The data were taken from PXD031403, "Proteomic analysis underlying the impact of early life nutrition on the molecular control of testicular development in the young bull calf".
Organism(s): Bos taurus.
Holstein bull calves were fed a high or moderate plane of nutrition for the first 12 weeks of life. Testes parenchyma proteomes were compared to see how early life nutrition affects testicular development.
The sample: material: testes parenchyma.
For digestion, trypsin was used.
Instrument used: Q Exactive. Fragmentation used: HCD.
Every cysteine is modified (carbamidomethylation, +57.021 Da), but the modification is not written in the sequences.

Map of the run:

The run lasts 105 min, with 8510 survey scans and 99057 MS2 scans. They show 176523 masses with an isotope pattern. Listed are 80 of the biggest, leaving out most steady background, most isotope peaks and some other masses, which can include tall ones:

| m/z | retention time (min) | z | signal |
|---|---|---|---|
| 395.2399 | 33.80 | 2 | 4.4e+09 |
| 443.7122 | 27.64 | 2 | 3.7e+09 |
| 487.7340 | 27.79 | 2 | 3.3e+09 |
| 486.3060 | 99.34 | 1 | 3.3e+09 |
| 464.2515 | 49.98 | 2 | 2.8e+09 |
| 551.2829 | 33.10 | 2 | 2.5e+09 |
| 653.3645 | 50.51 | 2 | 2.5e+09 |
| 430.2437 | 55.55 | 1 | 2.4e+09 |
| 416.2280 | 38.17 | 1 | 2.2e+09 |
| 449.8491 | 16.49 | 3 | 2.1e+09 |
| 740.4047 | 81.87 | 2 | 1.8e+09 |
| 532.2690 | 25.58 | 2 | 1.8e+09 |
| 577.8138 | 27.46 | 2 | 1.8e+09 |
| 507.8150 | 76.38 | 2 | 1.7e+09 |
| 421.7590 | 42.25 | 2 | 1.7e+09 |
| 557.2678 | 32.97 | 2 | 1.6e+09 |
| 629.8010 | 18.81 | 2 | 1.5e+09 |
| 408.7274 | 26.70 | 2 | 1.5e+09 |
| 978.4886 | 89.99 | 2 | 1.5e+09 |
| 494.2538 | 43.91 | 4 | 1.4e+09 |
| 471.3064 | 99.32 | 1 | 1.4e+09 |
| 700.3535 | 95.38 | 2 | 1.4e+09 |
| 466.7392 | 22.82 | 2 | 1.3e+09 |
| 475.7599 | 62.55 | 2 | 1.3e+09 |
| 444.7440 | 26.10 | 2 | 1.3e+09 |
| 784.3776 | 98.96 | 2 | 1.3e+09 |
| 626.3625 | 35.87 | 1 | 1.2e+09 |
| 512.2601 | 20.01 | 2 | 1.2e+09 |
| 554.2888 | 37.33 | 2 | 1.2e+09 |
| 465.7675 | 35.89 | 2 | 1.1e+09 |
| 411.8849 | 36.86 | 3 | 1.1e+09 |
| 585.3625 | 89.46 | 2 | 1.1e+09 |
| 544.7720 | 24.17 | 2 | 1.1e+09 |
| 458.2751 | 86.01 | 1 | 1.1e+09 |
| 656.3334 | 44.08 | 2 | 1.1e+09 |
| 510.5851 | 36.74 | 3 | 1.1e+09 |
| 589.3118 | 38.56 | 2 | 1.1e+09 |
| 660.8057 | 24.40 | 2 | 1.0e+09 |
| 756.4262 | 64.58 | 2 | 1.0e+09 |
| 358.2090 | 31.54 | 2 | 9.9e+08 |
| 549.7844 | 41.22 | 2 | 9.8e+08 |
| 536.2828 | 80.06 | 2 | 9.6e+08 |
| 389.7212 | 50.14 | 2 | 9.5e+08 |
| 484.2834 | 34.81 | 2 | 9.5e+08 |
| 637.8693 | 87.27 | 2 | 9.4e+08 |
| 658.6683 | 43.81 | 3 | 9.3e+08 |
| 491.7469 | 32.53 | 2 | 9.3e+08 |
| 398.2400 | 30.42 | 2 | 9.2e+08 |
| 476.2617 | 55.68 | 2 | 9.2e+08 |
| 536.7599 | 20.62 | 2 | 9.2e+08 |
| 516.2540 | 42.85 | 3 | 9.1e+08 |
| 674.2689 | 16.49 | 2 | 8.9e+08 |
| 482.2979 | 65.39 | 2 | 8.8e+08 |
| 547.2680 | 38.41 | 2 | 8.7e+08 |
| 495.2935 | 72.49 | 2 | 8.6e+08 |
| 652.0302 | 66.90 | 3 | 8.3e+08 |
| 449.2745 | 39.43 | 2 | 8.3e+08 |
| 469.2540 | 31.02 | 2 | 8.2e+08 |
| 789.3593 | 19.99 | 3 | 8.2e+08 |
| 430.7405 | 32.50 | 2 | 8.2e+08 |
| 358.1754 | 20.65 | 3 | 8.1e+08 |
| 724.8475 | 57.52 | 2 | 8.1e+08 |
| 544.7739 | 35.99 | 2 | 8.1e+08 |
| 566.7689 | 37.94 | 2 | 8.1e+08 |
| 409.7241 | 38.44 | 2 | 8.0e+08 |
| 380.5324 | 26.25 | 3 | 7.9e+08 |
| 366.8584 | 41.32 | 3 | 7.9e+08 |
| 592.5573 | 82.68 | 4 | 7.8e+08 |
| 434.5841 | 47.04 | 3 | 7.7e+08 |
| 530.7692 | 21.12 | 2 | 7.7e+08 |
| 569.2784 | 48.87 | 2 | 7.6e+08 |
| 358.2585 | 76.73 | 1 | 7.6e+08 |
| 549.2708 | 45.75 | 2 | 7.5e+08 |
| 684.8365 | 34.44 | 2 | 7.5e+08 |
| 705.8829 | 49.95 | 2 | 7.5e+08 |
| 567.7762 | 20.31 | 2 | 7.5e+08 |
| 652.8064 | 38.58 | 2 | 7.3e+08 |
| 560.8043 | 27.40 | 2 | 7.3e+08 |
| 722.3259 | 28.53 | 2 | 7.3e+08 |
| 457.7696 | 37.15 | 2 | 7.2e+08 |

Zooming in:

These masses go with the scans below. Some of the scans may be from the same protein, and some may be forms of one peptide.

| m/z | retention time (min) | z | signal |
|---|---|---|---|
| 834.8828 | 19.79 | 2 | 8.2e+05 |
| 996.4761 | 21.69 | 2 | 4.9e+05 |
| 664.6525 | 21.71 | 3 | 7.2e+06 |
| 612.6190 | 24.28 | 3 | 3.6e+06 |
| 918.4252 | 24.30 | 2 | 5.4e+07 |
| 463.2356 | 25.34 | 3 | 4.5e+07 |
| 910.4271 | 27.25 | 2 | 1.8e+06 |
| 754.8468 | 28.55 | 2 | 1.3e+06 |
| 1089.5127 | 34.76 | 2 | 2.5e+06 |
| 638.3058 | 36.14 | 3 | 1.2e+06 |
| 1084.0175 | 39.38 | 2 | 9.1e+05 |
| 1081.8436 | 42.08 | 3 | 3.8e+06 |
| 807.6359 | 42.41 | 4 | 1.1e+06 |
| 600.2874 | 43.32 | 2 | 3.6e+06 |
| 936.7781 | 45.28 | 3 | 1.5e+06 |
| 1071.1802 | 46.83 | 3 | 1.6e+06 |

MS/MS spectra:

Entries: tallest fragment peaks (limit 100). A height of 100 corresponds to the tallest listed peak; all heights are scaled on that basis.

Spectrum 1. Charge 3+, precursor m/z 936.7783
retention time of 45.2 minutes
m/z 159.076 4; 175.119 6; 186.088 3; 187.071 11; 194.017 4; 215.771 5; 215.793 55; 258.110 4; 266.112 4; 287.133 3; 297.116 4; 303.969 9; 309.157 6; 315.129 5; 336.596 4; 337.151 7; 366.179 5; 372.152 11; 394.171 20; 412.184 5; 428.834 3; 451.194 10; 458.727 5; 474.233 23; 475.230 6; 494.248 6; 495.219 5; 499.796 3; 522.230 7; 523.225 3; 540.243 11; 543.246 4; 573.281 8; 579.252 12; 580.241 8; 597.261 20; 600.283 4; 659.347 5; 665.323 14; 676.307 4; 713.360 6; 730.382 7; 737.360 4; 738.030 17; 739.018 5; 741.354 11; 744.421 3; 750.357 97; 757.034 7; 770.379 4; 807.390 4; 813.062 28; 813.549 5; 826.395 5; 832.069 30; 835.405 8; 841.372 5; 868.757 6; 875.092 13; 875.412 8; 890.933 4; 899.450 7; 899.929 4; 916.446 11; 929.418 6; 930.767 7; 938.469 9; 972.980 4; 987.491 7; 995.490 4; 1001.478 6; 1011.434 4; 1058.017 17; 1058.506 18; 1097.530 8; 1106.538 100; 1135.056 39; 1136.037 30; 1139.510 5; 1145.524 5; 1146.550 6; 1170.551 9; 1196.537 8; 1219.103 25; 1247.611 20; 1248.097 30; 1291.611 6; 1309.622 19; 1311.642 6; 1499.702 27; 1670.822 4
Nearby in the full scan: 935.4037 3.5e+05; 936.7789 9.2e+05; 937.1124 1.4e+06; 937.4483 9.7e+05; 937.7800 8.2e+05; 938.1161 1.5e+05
Match: GEQGPAGPP[Oxidation]GFQGLP[Oxidation]GP[Oxidation]AGTAGEAGKP[Oxidation]GER 75%
Ions assigned:
mz,ion
1106.54,y_23++
750.36,y_16++
1135.06,y_24++
832.07,y_27+++
1499.70,y_16
1219.10,y_26++
474.23,y_4
597.26,b_7
1247.61,y_27++
1309.62,b_14
1058.02,y_22++
665.32,y_14++
579.25,b_7-H2O
916.45,y_9
540.24,b_6
741.35,y_16-H2O++
187.07,b_2
372.15,b_4
451.19,b_5-H2O
1170.55,y_25++
835.41,y_18++
580.24,b_7-NH3
573.28,y_12++
1097.53,y_23-H2O++
1196.54,b_13
930.77,precursor-H2O+++
730.38,y_7
987.49,y_10
899.45,y_19++
522.23,b_6-H2O
175.12,y_1
1291.61,b_14-H2O
1001.48,y_21++
1311.64,y_28++
713.36,y_7-NH3
494.25,y_10++
315.13,b_3
659.35,y_6
1139.51,b_12
412.18,internal EQGP
458.73,y_9++
826.40,y_18-H2O++
676.31,b_8-H2O
159.08,a_2
890.93,y_19-NH3++
297.12,b_3-H2O
972.98,y_20++
1011.43,b_11
258.11,internal EQ
600.28,y_13-NH3++
523.23,b_6-NH3
186.09,internal QG
287.13,a_3

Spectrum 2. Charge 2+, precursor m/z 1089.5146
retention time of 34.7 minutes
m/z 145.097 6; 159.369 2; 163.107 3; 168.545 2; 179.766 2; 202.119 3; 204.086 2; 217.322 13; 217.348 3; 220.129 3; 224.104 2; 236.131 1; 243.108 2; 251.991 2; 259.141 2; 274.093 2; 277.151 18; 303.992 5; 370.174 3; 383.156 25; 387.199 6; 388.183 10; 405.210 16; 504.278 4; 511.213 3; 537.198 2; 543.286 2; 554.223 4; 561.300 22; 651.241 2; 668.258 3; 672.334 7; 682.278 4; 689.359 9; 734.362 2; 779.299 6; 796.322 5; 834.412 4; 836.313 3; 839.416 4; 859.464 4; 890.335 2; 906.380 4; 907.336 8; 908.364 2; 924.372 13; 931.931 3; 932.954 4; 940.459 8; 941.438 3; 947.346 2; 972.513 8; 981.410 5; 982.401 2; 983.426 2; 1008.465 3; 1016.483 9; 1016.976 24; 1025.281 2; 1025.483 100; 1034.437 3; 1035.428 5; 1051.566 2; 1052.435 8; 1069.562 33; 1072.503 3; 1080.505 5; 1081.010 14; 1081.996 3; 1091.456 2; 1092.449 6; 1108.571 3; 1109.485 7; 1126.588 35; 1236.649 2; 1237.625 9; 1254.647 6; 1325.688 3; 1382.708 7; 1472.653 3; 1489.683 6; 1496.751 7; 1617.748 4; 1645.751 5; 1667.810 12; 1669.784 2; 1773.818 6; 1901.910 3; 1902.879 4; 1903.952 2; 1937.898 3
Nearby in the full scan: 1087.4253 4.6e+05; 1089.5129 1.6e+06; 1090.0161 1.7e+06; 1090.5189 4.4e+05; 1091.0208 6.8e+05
Match: no reliable match

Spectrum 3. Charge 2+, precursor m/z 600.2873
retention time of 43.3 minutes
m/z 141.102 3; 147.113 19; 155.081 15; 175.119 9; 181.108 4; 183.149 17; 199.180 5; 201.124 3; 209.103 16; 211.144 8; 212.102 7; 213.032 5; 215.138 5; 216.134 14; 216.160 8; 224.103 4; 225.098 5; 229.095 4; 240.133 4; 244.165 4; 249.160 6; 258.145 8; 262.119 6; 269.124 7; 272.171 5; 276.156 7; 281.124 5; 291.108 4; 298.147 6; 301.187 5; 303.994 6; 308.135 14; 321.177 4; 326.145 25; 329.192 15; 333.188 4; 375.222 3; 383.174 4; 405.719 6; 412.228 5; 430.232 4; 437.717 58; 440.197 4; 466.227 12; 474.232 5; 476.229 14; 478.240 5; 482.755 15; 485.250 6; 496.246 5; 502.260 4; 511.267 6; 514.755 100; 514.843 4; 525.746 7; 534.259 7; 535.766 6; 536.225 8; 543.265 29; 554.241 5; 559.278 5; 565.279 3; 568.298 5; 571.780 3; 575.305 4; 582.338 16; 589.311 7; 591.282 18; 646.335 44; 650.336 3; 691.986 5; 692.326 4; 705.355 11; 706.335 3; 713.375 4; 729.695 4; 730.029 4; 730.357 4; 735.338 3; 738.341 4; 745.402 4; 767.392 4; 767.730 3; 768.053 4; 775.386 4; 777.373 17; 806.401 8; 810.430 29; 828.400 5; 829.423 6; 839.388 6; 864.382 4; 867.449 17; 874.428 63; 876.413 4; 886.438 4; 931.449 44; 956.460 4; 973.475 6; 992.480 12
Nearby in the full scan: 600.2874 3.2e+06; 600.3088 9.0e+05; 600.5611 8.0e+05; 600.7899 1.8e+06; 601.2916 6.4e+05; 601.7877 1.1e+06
Match: GGGPGPMGLM[Oxidation]GPR 99%
Ions assigned:
mz,ion
514.76,y_10++
874.43,y_8
437.72,y_8++
646.34,y_6
931.45,y_9
543.27,y_11++
810.43,y_8-CH4SO
326.15,b_5
591.28,precursor-H2O++
777.37,y_7
867.45,y_9-CH4SO
582.34,y_6-CH4SO
482.76,y_10-CH4SO++
329.19,y_3
155.08,internal GP
476.23,y_4
308.14,b_5-H2O
466.23,y_9++
175.12,y_1
536.23,b_7-H2O
269.12,b_4
589.31,y_5
212.10,internal GGP
511.27,y_11-CH4SO++
405.72,y_8-CH4SO++
412.23,y_4-CH4SO
272.17,y_2
554.24,b_7
440.20,internal PGPMG
713.38,y_7-CH4SO
383.17,internal PGPM
571.78,y_12++
706.34,b_9-H2O

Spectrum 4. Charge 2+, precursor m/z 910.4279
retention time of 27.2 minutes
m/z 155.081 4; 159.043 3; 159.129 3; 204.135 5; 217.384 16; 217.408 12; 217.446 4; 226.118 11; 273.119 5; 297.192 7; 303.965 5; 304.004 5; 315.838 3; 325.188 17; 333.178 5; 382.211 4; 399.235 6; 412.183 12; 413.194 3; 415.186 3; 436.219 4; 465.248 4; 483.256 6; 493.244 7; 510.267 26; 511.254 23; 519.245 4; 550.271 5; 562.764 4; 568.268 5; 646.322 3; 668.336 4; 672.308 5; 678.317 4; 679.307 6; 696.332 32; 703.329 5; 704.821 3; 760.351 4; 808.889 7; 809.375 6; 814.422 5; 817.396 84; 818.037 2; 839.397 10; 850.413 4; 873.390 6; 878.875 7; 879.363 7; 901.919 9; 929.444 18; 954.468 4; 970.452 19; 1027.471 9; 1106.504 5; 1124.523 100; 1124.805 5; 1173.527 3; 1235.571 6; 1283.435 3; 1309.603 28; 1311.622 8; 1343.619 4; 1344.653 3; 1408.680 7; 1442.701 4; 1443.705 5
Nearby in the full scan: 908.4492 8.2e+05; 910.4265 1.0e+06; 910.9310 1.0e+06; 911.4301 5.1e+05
Match: GEPGAVGQPGPP[Oxidation]GPSGEEGK 75%
Ions assigned:
mz,ion
1124.52,y_12
817.40,y_18++
696.33,b_8
1309.60,y_14
510.27,internal PGAVGQ
511.25,b_6
970.45,y_10
929.44,b_11-H2O
325.19,internal PGAV
412.18,b_5
226.12,internal QP
1027.47,y_11
901.92,precursor-NH3++
1408.68,y_15
808.89,y_18-NH3++
493.24,b_6-H2O
483.26,a_6
1235.57,y_13-NH3
873.39,y_9
679.31,b_8-NH3
1106.50,y_12-H2O
703.33,y_7
333.18,y_3
204.14,y_2
550.27,b_7-H2O
568.27,b_7
850.41,b_10
760.35,y_8
668.34,a_8
678.32,b_8-H2O
155.08,internal PG
562.76,y_12++
382.21,internal VGQP
519.25,y_5

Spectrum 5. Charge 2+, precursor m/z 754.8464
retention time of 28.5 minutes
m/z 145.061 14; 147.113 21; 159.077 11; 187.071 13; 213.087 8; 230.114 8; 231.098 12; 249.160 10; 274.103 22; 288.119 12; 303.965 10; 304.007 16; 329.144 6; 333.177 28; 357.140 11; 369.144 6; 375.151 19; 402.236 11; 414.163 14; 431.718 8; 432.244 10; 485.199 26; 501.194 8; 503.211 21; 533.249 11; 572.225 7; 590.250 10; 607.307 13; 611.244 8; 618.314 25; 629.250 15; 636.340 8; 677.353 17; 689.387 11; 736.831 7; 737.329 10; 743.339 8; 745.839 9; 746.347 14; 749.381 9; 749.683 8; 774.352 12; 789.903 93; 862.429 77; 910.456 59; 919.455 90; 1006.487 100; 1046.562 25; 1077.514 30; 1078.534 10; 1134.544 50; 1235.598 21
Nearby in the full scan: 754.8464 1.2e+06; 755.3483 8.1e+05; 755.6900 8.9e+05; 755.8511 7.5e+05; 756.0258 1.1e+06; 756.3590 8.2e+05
Match: SGETGASGP[Oxidation]P[Oxidation]GFVGEK 90%
Ions assigned:
mz,ion
1006.49,y_10
919.46,y_9
862.43,y_8
1134.54,y_12
1077.51,y_11
333.18,y_3
485.20,b_6-H2O
618.31,y_6-H2O
274.10,b_3
503.21,b_6
1235.60,y_13
147.11,y_1
375.15,b_4
629.25,b_8-H2O
414.16,b_5-H2O
746.35,precursor-NH3++
145.06,b_2
187.07,internal GE
231.10,internal ET
288.12,internal GET
159.08,internal TG
357.14,b_4-H2O
590.25,b_7
432.24,y_4
749.38,y_7
745.84,precursor-H2O++
636.34,y_6
431.72,y_8++
213.09,internal ET-H2O
230.11,internal TGA
572.23,b_7-H2O
329.14,internal ASGP[Oxidation]

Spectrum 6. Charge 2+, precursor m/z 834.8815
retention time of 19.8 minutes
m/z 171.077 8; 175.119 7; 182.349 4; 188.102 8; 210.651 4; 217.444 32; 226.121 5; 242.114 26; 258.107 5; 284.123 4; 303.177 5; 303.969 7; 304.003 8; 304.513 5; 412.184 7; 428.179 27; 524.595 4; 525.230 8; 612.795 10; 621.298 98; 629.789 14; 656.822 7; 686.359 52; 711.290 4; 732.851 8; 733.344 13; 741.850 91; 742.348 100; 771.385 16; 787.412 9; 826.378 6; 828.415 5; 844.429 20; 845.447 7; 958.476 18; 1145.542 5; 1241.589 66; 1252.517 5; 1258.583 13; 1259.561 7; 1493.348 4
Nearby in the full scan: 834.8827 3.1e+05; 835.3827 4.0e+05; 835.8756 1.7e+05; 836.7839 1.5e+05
Match: GEP[Oxidation]GAPGENGTPGQTGAR 65%
Ions assigned:
mz,ion
742.35,y_16++ isotope
621.30,y_13++
741.85,y_16++
1241.59,y_13
686.36,y_7
428.18,b_5
242.11,internal P[Oxidation]GA
844.43,y_9
958.48,y_10
733.34,y_16-NH3++
787.41,y_8
171.08,internal P[Oxidation]G
525.23,b_6
732.85,y_16-H2O++
175.12,y_1
656.82,y_14++
826.38,precursor-NH3++
303.18,y_3
226.12,internal GAP
711.29,b_8
284.12,internal PGE

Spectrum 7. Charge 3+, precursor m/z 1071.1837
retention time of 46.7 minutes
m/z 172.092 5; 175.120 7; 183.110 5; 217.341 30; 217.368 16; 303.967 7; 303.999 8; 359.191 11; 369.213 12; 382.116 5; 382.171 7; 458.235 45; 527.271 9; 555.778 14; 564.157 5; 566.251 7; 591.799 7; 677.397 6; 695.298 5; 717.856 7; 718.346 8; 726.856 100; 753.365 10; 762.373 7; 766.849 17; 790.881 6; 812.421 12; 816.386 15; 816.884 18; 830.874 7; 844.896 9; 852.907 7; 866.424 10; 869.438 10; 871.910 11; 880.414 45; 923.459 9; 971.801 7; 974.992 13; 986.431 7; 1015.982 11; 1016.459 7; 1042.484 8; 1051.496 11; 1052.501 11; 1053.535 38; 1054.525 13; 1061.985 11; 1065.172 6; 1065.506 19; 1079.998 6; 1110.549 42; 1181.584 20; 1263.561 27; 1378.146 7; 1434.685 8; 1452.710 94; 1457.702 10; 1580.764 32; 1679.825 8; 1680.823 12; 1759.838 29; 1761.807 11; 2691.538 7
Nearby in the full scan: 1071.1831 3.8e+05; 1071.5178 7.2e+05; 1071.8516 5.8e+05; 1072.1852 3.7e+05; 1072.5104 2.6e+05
Match: GPSGPP[Oxidation]GPDGNKGEP[Oxidation]GVVGAP[Oxidation]GTAGPSGPSGLPGER 35%
Ions assigned:
mz,ion
726.86,y_16++
1452.71,y_16
880.41,b_20++
458.24,y_4
1110.55,y_12
1053.54,y_11
1580.76,y_18
1759.84,b_20
1263.56,b_14
1181.58,y_13
1065.51,precursor-NH3+++
816.88,b_18++ isotope
766.85,b_17++
816.39,b_18++
555.78,y_12++
974.99,y_22++
812.42,y_8
369.21,internal P[Oxidation]GVV
1680.82,y_19 isotope
871.91,b_20-NH3++
1051.50,b_24++
1015.98,b_23++
869.44,y_9
753.37,y_17-H2O++
844.90,b_19++
527.27,y_11++
1679.83,y_19
1434.69,y_16-H2O
1042.48,b_24-H2O++
718.35,y_16-NH3++
566.25,b_7
762.37,y_17++
717.86,y_16-H2O++
175.12,y_1
1080.00,b_25++
1065.17,precursor-H2O+++
790.88,y_18++
172.09,y_3-H2O++

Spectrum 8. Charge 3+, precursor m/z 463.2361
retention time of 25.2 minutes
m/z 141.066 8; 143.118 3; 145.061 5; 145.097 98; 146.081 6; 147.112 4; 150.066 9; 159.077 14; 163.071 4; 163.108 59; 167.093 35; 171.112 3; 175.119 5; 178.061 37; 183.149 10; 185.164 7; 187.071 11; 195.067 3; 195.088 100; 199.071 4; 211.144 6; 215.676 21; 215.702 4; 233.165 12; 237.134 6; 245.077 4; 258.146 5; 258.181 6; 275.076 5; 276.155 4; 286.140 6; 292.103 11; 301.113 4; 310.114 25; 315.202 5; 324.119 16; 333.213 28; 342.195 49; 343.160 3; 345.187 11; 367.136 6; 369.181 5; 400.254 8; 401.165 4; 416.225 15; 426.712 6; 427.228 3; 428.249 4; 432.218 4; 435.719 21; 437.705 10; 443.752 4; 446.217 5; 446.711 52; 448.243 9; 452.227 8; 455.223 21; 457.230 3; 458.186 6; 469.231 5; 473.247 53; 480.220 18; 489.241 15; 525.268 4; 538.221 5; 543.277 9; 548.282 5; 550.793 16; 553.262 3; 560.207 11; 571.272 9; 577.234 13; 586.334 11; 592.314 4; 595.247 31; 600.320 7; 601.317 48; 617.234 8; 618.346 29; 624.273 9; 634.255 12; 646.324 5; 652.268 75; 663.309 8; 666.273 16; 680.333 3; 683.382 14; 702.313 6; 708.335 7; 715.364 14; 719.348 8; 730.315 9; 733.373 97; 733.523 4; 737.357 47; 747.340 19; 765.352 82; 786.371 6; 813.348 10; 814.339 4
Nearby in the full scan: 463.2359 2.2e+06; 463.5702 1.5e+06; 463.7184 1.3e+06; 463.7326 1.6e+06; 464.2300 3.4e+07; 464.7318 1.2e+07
Match: GETGLRGDIGSP[Oxidation]GR 35%
Ions assigned:
mz,ion
601.32,y_12++
550.79,y_11++
489.24,y_5
159.08,a_2
187.07,b_2
345.19,y_3
786.37,b_8
175.12,y_1
432.22,y_4
592.31,y_12-H2O++
457.23,precursor-H2O+++

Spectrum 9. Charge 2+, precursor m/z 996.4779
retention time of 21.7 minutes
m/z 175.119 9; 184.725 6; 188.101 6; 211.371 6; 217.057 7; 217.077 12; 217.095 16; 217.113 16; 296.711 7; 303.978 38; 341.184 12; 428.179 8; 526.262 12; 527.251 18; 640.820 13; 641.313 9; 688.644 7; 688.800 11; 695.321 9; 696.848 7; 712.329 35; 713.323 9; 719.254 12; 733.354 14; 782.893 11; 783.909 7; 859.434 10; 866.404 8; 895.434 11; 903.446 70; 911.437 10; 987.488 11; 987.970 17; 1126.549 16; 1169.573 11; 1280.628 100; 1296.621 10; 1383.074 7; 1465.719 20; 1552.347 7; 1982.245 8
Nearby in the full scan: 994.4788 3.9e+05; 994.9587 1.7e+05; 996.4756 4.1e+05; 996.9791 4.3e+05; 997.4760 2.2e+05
Match: GEP[Oxidation]GAVGQPGPP[Oxidation]GPSGEEGKR 35%
Ions assigned:
mz,ion
1280.63,y_13
903.45,y_19++
712.33,b_8
1465.72,y_15
527.25,b_6
987.97,precursor-NH3++
1126.55,y_11
733.35,y_15++
640.82,y_13++
341.18,internal P[Oxidation]GAV
526.26,internal P[Oxidation]GAVGQ
782.89,y_16++
987.49,precursor-H2O++
859.43,y_8
175.12,y_1
428.18,b_5
866.40,b_10

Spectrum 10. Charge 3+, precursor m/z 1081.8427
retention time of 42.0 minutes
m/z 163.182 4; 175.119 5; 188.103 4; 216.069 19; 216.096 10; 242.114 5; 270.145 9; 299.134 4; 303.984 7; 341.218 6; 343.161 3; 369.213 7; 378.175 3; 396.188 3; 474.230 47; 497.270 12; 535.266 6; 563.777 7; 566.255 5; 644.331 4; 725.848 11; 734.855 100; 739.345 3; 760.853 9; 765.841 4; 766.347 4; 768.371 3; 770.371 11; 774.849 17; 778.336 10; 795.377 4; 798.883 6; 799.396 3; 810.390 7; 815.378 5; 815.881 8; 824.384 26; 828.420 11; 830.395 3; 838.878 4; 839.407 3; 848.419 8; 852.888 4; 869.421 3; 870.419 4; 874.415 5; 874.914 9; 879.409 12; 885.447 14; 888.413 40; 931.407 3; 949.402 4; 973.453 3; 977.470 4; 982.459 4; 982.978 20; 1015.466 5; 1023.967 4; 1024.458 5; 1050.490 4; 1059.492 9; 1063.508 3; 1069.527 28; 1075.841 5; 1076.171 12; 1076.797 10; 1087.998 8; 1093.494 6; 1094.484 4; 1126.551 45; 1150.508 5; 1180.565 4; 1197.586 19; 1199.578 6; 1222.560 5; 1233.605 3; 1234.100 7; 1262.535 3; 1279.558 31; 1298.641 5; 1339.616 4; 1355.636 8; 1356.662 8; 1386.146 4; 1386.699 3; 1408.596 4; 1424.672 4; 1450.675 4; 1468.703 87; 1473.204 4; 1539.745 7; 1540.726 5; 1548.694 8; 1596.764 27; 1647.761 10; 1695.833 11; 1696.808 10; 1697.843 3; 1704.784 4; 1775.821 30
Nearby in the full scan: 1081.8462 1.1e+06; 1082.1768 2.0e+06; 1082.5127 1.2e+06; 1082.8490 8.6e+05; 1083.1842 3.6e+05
Match: GPSGPP[Oxidation]GP[Oxidation]DGNKGEP[Oxidation]GVVGAP[Oxidation]GTAGPSGPSGLP[Oxidation]GER 65%
Ions assigned:
mz,ion
734.86,y_16++
1468.70,y_16
474.23,y_4
1126.55,y_12
888.41,b_20++
1279.56,b_14
1775.82,b_20
1069.53,y_11
1596.76,y_18
824.38,b_18++
982.98,y_22++
1197.59,y_13
774.85,b_17++
885.45,y_9
1076.17,precursor-NH3+++
879.41,b_20-H2O++
497.27,internal P[Oxidation]GVVGA
1695.83,y_19
770.37,y_17++
828.42,y_8
725.85,y_16-H2O++
1647.76,b_18
1059.49,b_24++
270.15,internal P[Oxidation]GV
848.42,y_19++
1088.00,b_25++
1548.69,b_17
815.88,b_18-H2O++ isotope
1539.75,y_17
369.21,internal P[Oxidation]GVV
563.78,y_12++
535.27,y_11++
798.88,y_18++
1093.49,b_12
815.38,b_18-H2O++
1075.84,precursor-H2O+++
242.11,b_3
1150.51,b_13
1298.64,y_14
1015.47,b_23-NH3++
566.26,b_7
175.12,y_1
1450.68,y_16-H2O
1704.78,b_19
766.35,b_17-H2O++ isotope
852.89,b_19++
644.33,y_6
299.13,b_4
1424.67,y_31++
1050.49,b_24-H2O++
1473.20,y_32++
1023.97,b_23++
1180.57,y_13-NH3
765.84,b_17-H2O++
378.18,b_5-H2O
343.16,internal AP[Oxidation]GT
1262.54,b_14-NH3
396.19,b_5
973.45,b_22++
839.41,y_19-H2O++

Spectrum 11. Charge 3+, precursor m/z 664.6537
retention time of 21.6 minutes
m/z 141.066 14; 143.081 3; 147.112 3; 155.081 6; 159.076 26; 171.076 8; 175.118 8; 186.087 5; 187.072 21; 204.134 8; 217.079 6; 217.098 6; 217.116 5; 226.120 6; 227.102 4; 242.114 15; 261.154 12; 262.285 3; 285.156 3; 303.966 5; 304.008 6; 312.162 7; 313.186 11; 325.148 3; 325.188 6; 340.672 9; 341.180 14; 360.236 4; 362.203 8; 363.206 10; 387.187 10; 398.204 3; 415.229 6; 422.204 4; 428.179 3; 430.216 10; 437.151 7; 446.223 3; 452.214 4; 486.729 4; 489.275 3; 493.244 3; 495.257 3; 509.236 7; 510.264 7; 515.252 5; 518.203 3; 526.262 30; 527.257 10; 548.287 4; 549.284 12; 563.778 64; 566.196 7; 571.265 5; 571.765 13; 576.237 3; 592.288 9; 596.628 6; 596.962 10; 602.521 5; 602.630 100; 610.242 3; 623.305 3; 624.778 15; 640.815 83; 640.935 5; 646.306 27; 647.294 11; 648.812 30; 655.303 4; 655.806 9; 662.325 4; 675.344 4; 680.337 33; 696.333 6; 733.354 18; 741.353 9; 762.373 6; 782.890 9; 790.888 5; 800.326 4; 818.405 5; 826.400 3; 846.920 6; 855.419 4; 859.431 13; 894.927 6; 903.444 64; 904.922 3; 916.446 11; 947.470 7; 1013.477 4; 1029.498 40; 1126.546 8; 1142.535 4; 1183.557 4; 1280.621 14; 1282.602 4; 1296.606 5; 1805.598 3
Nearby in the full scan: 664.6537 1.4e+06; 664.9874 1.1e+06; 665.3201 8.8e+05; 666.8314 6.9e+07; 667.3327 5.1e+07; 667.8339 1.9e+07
Match: GEP[Oxidation]GAVGQPGPP[Oxidation]GPSGEEGKR 75%
Ions assigned:
mz,ion
602.63,y_19+++
640.82,y_13++
563.78,y_11++
903.44,y_19++
1029.50,y_10
526.26,internal P[Oxidation]GAVGQ
159.08,a_2
187.07,b_2
733.35,y_15++
242.11,internal P[Oxidation]GA
341.18,internal P[Oxidation]GAV
1280.62,y_13
859.43,y_8
916.45,y_9
430.22,y_8++
782.89,y_16++
592.29,y_12++
1126.55,y_11
171.08,internal P[Oxidation]G
175.12,y_1
509.24,b_6-H2O
696.33,y_14-NH3++
894.93,y_19-NH3++
762.37,y_7
155.08,internal PG
846.92,y_18++
226.12,internal QP
515.25,y_10++
186.09,internal GQ
818.41,y_17++
675.34,y_6
360.24,y_3
1183.56,y_12
452.21,internal PP[Oxidation]GPS
422.20,internal PGPP[Oxidation]G
489.28,y_4
428.18,b_5
143.08,internal P[Oxidation]G-CO
398.20,internal P[Oxidation]GAVG
285.16,internal VGQ

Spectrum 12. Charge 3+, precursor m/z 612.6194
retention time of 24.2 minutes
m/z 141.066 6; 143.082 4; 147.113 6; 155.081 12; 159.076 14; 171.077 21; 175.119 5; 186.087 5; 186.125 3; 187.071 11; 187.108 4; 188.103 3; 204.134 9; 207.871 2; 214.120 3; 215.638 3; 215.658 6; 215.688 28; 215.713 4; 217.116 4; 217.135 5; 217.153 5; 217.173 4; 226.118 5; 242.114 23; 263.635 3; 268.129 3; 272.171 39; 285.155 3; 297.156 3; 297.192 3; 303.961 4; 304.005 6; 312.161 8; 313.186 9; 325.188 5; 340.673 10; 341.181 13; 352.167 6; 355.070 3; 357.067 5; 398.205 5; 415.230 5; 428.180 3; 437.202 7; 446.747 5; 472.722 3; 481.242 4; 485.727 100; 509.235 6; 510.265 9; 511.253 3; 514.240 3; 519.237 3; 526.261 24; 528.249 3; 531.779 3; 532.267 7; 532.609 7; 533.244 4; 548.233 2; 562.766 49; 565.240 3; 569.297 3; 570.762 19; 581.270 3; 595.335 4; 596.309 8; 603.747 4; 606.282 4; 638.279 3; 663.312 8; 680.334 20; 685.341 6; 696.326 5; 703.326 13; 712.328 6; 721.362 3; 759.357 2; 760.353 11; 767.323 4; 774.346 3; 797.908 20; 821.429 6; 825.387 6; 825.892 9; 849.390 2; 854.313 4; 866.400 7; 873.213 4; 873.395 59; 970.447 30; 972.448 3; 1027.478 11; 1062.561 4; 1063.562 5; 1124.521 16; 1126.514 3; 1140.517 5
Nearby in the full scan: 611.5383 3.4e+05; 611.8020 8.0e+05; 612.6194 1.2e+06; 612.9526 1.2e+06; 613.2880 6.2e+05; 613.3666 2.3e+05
Match: GEP[Oxidation]GAVGQPGPP[Oxidation]GPSGEEGK 70%
Ions assigned:
mz,ion
485.73,y_10++
873.40,y_9
562.77,y_12++
970.45,y_10
526.26,internal P[Oxidation]GAVGQ
242.11,internal P[Oxidation]GA
171.08,internal P[Oxidation]G
1124.52,y_12
159.08,a_2
341.18,internal P[Oxidation]GAV
703.33,y_7
155.08,internal PG
760.35,y_8
187.07,b_2
1027.48,y_11
825.89,y_18++ isotope
204.13,y_2
866.40,b_10
437.20,y_9++
147.11,y_1
352.17,y_7++
825.39,y_18++
712.33,b_8
509.24,b_6-H2O
226.12,internal QP
398.21,internal P[Oxidation]GAVG
186.09,internal GQ
696.33,y_15-NH3++
143.08,internal P[Oxidation]G-CO
187.11,y_2-NH3
285.16,internal VGQ
514.24,y_11++
428.18,b_5
268.13,internal GPP[Oxidation]
519.24,y_5
186.13,y_2-H2O

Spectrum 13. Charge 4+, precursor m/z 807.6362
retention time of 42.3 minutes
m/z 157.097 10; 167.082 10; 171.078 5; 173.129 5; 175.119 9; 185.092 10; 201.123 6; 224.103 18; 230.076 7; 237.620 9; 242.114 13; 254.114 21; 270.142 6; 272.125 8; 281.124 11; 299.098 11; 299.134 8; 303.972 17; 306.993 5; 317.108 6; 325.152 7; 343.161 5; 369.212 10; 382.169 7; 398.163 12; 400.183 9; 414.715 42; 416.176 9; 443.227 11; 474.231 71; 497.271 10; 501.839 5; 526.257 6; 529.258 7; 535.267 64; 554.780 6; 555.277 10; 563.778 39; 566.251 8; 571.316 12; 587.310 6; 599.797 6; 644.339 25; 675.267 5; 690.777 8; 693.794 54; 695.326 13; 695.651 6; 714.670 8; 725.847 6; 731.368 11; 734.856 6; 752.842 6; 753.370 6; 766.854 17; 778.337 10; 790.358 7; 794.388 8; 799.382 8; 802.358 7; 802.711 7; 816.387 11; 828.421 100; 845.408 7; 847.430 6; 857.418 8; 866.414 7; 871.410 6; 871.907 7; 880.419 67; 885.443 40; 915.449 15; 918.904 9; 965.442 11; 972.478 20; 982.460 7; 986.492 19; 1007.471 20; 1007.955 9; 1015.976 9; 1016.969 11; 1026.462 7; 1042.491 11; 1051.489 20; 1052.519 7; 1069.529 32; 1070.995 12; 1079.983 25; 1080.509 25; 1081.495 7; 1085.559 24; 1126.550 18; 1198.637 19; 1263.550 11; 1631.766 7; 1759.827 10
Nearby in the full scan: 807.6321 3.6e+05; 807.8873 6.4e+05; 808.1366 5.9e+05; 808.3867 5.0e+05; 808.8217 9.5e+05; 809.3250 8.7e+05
Match: GPSGPP[Oxidation]GPDGNKGEP[Oxidation]GVVGAP[Oxidation]GTAGPSGPSGLP[Oxidation]GER 70%
Ions assigned:
mz,ion
828.42,y_8
474.23,y_4
880.42,b_20++
535.27,y_11++
414.72,y_8++
885.44,y_9
563.78,y_12++
1069.53,y_11
644.34,y_6
254.11,internal P[Oxidation]GT-H2O
1051.49,b_24++
972.48,y_10
1007.47,b_23-NH3++
224.10,b_3-H2O
1126.55,y_12
766.85,b_17++
242.11,b_3
1071.00,b_25-H2O++
1042.49,b_24-H2O++
965.44,b_22++
731.37,y_7
443.23,y_9++
281.12,b_4-H2O
816.39,b_18++
1263.55,b_14
1759.83,b_20
497.27,internal P[Oxidation]GVVGA
778.34,b_9
157.10,internal GV
167.08,internal PS-H2O
185.09,internal PS
369.21,internal P[Oxidation]GVV
1015.98,b_23++
237.62,y_4++
400.18,internal P[Oxidation]GTAG
175.12,y_1
566.25,b_7
299.13,b_4
272.13,internal P[Oxidation]GT
325.15,internal GPP[Oxidation]G
871.91,b_20-NH3++
1631.77,b_18
725.85,y_16-H2O++
587.31,y_5
270.14,internal P[Oxidation]GV
526.26,y_11-H2O++
734.86,y_16++
871.41,b_20-H2O++
171.08,internal P[Oxidation]G
343.16,internal AP[Oxidation]GT

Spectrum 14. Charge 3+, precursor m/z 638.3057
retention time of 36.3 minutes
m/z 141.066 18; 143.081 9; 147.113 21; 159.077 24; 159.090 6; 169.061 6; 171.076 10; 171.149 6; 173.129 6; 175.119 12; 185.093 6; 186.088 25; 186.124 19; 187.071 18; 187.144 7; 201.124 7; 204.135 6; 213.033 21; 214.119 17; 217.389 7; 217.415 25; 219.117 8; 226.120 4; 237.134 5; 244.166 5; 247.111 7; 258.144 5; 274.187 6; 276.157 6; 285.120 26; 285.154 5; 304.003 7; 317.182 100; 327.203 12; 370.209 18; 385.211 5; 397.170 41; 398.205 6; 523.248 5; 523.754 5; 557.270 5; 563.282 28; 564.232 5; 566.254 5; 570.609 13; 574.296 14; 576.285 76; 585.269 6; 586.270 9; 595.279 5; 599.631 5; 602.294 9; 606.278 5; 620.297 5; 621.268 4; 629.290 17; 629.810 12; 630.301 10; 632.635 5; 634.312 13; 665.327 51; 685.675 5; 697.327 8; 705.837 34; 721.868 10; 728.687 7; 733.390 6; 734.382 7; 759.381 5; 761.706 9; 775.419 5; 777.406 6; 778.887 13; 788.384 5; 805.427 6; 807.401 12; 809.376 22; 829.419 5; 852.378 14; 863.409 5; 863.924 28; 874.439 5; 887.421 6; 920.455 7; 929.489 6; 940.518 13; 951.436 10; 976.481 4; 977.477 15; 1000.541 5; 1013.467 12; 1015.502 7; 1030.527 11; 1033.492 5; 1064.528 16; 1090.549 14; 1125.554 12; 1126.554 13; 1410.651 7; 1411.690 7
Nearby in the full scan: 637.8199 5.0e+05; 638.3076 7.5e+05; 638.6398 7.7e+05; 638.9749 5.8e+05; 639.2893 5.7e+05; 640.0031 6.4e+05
Match: GEP[Oxidation]GNIGFP[Oxidation]GPKGPSGDP[Oxidation]GK 55%; else GEP[Oxidation]GNIGFPGPKGP[Oxidation]SGDP[Oxidation]GK 15%
Ions assigned (top candidate):
mz,ion
317.18,y_3
576.29,y_18+++
665.33,y_14++
863.92,y_18++
563.28,y_12++
285.12,internal P[Oxidation]GN
159.08,a_2
147.11,y_1
186.12,y_2-H2O
187.07,b_2
370.21,internal KGPS
1126.55,y_12 isotope
778.89,y_16++
807.40,y_17++
1125.55,y_12
721.87,y_15++
602.29,internal P[Oxidation]GNIGF
398.21,internal P[Oxidation]GNI
169.06,b_2-H2O
204.14,y_2
285.15,internal GNI
566.25,b_6-H2O
632.64,precursor-NH3+++

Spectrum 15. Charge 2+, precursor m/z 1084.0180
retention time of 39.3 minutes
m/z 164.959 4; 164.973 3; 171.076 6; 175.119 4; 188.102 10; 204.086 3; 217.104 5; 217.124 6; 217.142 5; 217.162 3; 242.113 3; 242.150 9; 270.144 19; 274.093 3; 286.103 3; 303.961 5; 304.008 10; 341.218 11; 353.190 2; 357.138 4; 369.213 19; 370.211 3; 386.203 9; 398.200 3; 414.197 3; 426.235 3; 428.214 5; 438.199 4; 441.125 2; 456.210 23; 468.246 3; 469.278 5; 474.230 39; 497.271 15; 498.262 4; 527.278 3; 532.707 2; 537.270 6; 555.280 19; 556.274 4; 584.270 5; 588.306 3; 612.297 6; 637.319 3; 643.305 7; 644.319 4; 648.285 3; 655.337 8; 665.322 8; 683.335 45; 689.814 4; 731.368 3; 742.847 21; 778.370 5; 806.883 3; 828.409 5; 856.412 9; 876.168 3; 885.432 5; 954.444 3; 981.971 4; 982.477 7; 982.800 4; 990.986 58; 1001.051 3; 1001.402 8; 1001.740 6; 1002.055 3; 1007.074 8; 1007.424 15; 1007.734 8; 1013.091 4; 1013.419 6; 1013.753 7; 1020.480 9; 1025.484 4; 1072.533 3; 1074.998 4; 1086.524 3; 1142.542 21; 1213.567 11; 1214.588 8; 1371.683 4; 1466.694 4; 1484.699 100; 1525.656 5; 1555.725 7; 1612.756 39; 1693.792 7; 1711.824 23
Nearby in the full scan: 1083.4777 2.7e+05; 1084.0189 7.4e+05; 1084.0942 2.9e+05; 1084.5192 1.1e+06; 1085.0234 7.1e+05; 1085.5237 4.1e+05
Match: GEP[Oxidation]GVVGAP[Oxidation]GTAGP[Oxidation]SGPSGLP[Oxidation]GER 70%
Ions assigned:
mz,ion
1484.70,y_16
990.99,y_22++
683.34,b_8
474.23,y_4
1612.76,y_18
456.21,b_5
1711.82,y_19
1142.54,y_12
742.85,y_16++
270.14,internal P[Oxidation]GV
555.28,b_6
369.21,internal P[Oxidation]GVV
497.27,internal P[Oxidation]GVVGA
1213.57,y_13
856.41,y_19++
665.32,b_8-H2O
655.34,a_8
1555.73,y_17
982.48,y_22-NH3++
1693.79,b_20
612.30,b_7
171.08,internal P[Oxidation]G
537.27,b_6-H2O
885.43,y_9
828.41,y_8
778.37,y_17++
428.21,a_5
175.12,y_1
1075.00,precursor-H2O++
1025.48,b_12
357.14,b_4
981.97,y_22-H2O++
1466.69,y_16-H2O
438.20,b_5-H2O
806.88,y_18++
954.44,b_11
527.28,a_6
468.25,internal PSGLP[Oxidation]
242.11,internal GAP[Oxidation]
426.24,internal P[Oxidation]GVVG
731.37,y_7

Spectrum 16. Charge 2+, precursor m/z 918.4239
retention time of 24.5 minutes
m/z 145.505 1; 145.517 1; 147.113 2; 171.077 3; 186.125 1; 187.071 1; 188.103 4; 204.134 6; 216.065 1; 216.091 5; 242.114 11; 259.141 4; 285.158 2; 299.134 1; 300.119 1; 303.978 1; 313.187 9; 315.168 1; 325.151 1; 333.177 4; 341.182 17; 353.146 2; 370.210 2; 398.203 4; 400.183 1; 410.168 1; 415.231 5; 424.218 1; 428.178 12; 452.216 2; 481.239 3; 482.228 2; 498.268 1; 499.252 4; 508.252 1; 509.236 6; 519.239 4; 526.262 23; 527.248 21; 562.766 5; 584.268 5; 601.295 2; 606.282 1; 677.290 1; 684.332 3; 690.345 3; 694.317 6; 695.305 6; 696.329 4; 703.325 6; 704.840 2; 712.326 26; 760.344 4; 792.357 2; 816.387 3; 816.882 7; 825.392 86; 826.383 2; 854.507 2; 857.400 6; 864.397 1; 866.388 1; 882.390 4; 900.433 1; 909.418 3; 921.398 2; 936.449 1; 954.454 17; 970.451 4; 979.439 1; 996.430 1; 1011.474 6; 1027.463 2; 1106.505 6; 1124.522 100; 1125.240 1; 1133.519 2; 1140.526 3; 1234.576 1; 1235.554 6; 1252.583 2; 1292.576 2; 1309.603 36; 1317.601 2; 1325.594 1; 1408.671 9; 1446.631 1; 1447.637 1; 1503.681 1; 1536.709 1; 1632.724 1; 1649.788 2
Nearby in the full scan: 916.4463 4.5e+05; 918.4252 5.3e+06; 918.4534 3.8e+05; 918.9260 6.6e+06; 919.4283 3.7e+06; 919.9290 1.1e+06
Match: GEP[Oxidation]GAVGQP[Oxidation]GPPGPSGEEGK 75%
Ions assigned:
mz,ion
1124.52,y_12
825.39,y_18++
1309.60,y_14
712.33,b_8
526.26,internal P[Oxidation]GAVGQ
527.25,b_6
954.45,y_10
341.18,internal P[Oxidation]GAV
428.18,b_5
242.11,internal QP[Oxidation]
1408.67,y_15
816.88,y_18-NH3++
1011.47,y_11
857.40,y_9
1106.51,y_12-H2O
509.24,b_6-H2O
695.31,b_8-NH3
703.33,y_7
204.13,y_2
1235.55,y_13-NH3
694.32,b_8-H2O
562.77,y_12++
584.27,b_7
398.20,internal VGQP[Oxidation]
333.18,y_3
696.33,y_15-NH3++
519.24,y_5
499.25,a_6
882.39,b_10
760.34,y_8
909.42,precursor-H2O++
684.33,a_8
171.08,internal P[Oxidation]G
816.39,y_18-H2O++
1649.79,y_18
147.11,y_1
1317.60,b_15
1292.58,y_14-NH3
704.84,y_15++
1252.58,y_13
285.16,internal VGQ
1133.52,b_13
1503.68,b_17
410.17,b_5-H2O
187.07,b_2
1632.72,b_18
315.17,y_3-H2O
1234.58,y_13-H2O
936.45,y_10-H2O
300.12,b_3
400.18,a_5
186.13,y_2-H2O
299.13,internal GQP[Oxidation]

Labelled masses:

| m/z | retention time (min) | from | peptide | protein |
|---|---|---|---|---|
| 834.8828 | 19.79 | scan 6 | GEP[Oxidation]GAPGENGTPGQTGAR (uncertain) | COL1A2, if the peptide is right |
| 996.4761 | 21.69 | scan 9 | GEP[Oxidation]GAVGQPGPP[Oxidation]GPSGEEGKR (only a guess) | COL1A2, if the peptide is right |
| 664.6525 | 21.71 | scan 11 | GEP[Oxidation]GAVGQPGPP[Oxidation]GPSGEEGKR (uncertain) | COL1A2, if the peptide is right |
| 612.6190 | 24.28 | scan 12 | GEP[Oxidation]GAVGQPGPP[Oxidation]GPSGEEGK (uncertain) | COL1A2, if the peptide is right |
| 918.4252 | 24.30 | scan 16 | GEP[Oxidation]GAVGQP[Oxidation]GPPGPSGEEGK (uncertain) | COL1A2, if the peptide is right |
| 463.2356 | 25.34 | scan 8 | GETGLRGDIGSP[Oxidation]GR (only a guess) | COL1A2, if the peptide is right |
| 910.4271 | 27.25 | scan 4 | GEPGAVGQPGPP[Oxidation]GPSGEEGK (uncertain) | COL1A2, if the peptide is right |
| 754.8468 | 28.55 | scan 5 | SGETGASGP[Oxidation]P[Oxidation]GFVGEK | COL1A2 |
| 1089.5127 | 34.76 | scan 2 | not assigned | - |
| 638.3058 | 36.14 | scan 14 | GEP[Oxidation]GNIGFP[Oxidation]GPKGPSGDP[Oxidation]GK (uncertain) | COL1A2, if the peptide is right |
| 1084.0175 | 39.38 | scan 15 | GEP[Oxidation]GVVGAP[Oxidation]GTAGP[Oxidation]SGPSGLP[Oxidation]GER (uncertain) | COL1A2, if the peptide is right |
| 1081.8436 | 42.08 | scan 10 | GPSGPP[Oxidation]GP[Oxidation]DGNKGEP[Oxidation]GVVGAP[Oxidation]GTAGPSGPSGLP[Oxidation]GER (uncertain) | COL1A2, if the peptide is right |
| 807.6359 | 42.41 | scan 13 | GPSGPP[Oxidation]GPDGNKGEP[Oxidation]GVVGAP[Oxidation]GTAGPSGPSGLP[Oxidation]GER (uncertain) | COL1A2, if the peptide is right |
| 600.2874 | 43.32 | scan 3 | GGGPGPMGLM[Oxidation]GPR | COL1A2 |
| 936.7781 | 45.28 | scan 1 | GEQGPAGPP[Oxidation]GFQGLP[Oxidation]GP[Oxidation]AGTAGEAGKP[Oxidation]GER (uncertain) | COL1A2, if the peptide is right |
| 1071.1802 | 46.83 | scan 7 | GPSGPP[Oxidation]GPDGNKGEP[Oxidation]GVVGAP[Oxidation]GTAGPSGPSGLPGER (only a guess) | COL1A2, if the peptide is right |

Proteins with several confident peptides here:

- Scans 3 and 5: 2 peptides of Collagen alpha-2(I) chain (COL1A2, P02465). These scans cover residues 85-97 and 829-844 of its 1364 residues. Scans 1, 4, 6, 7, 8, 9, 10, 11, 12, 13, 14, 15 and 16 may belong here too.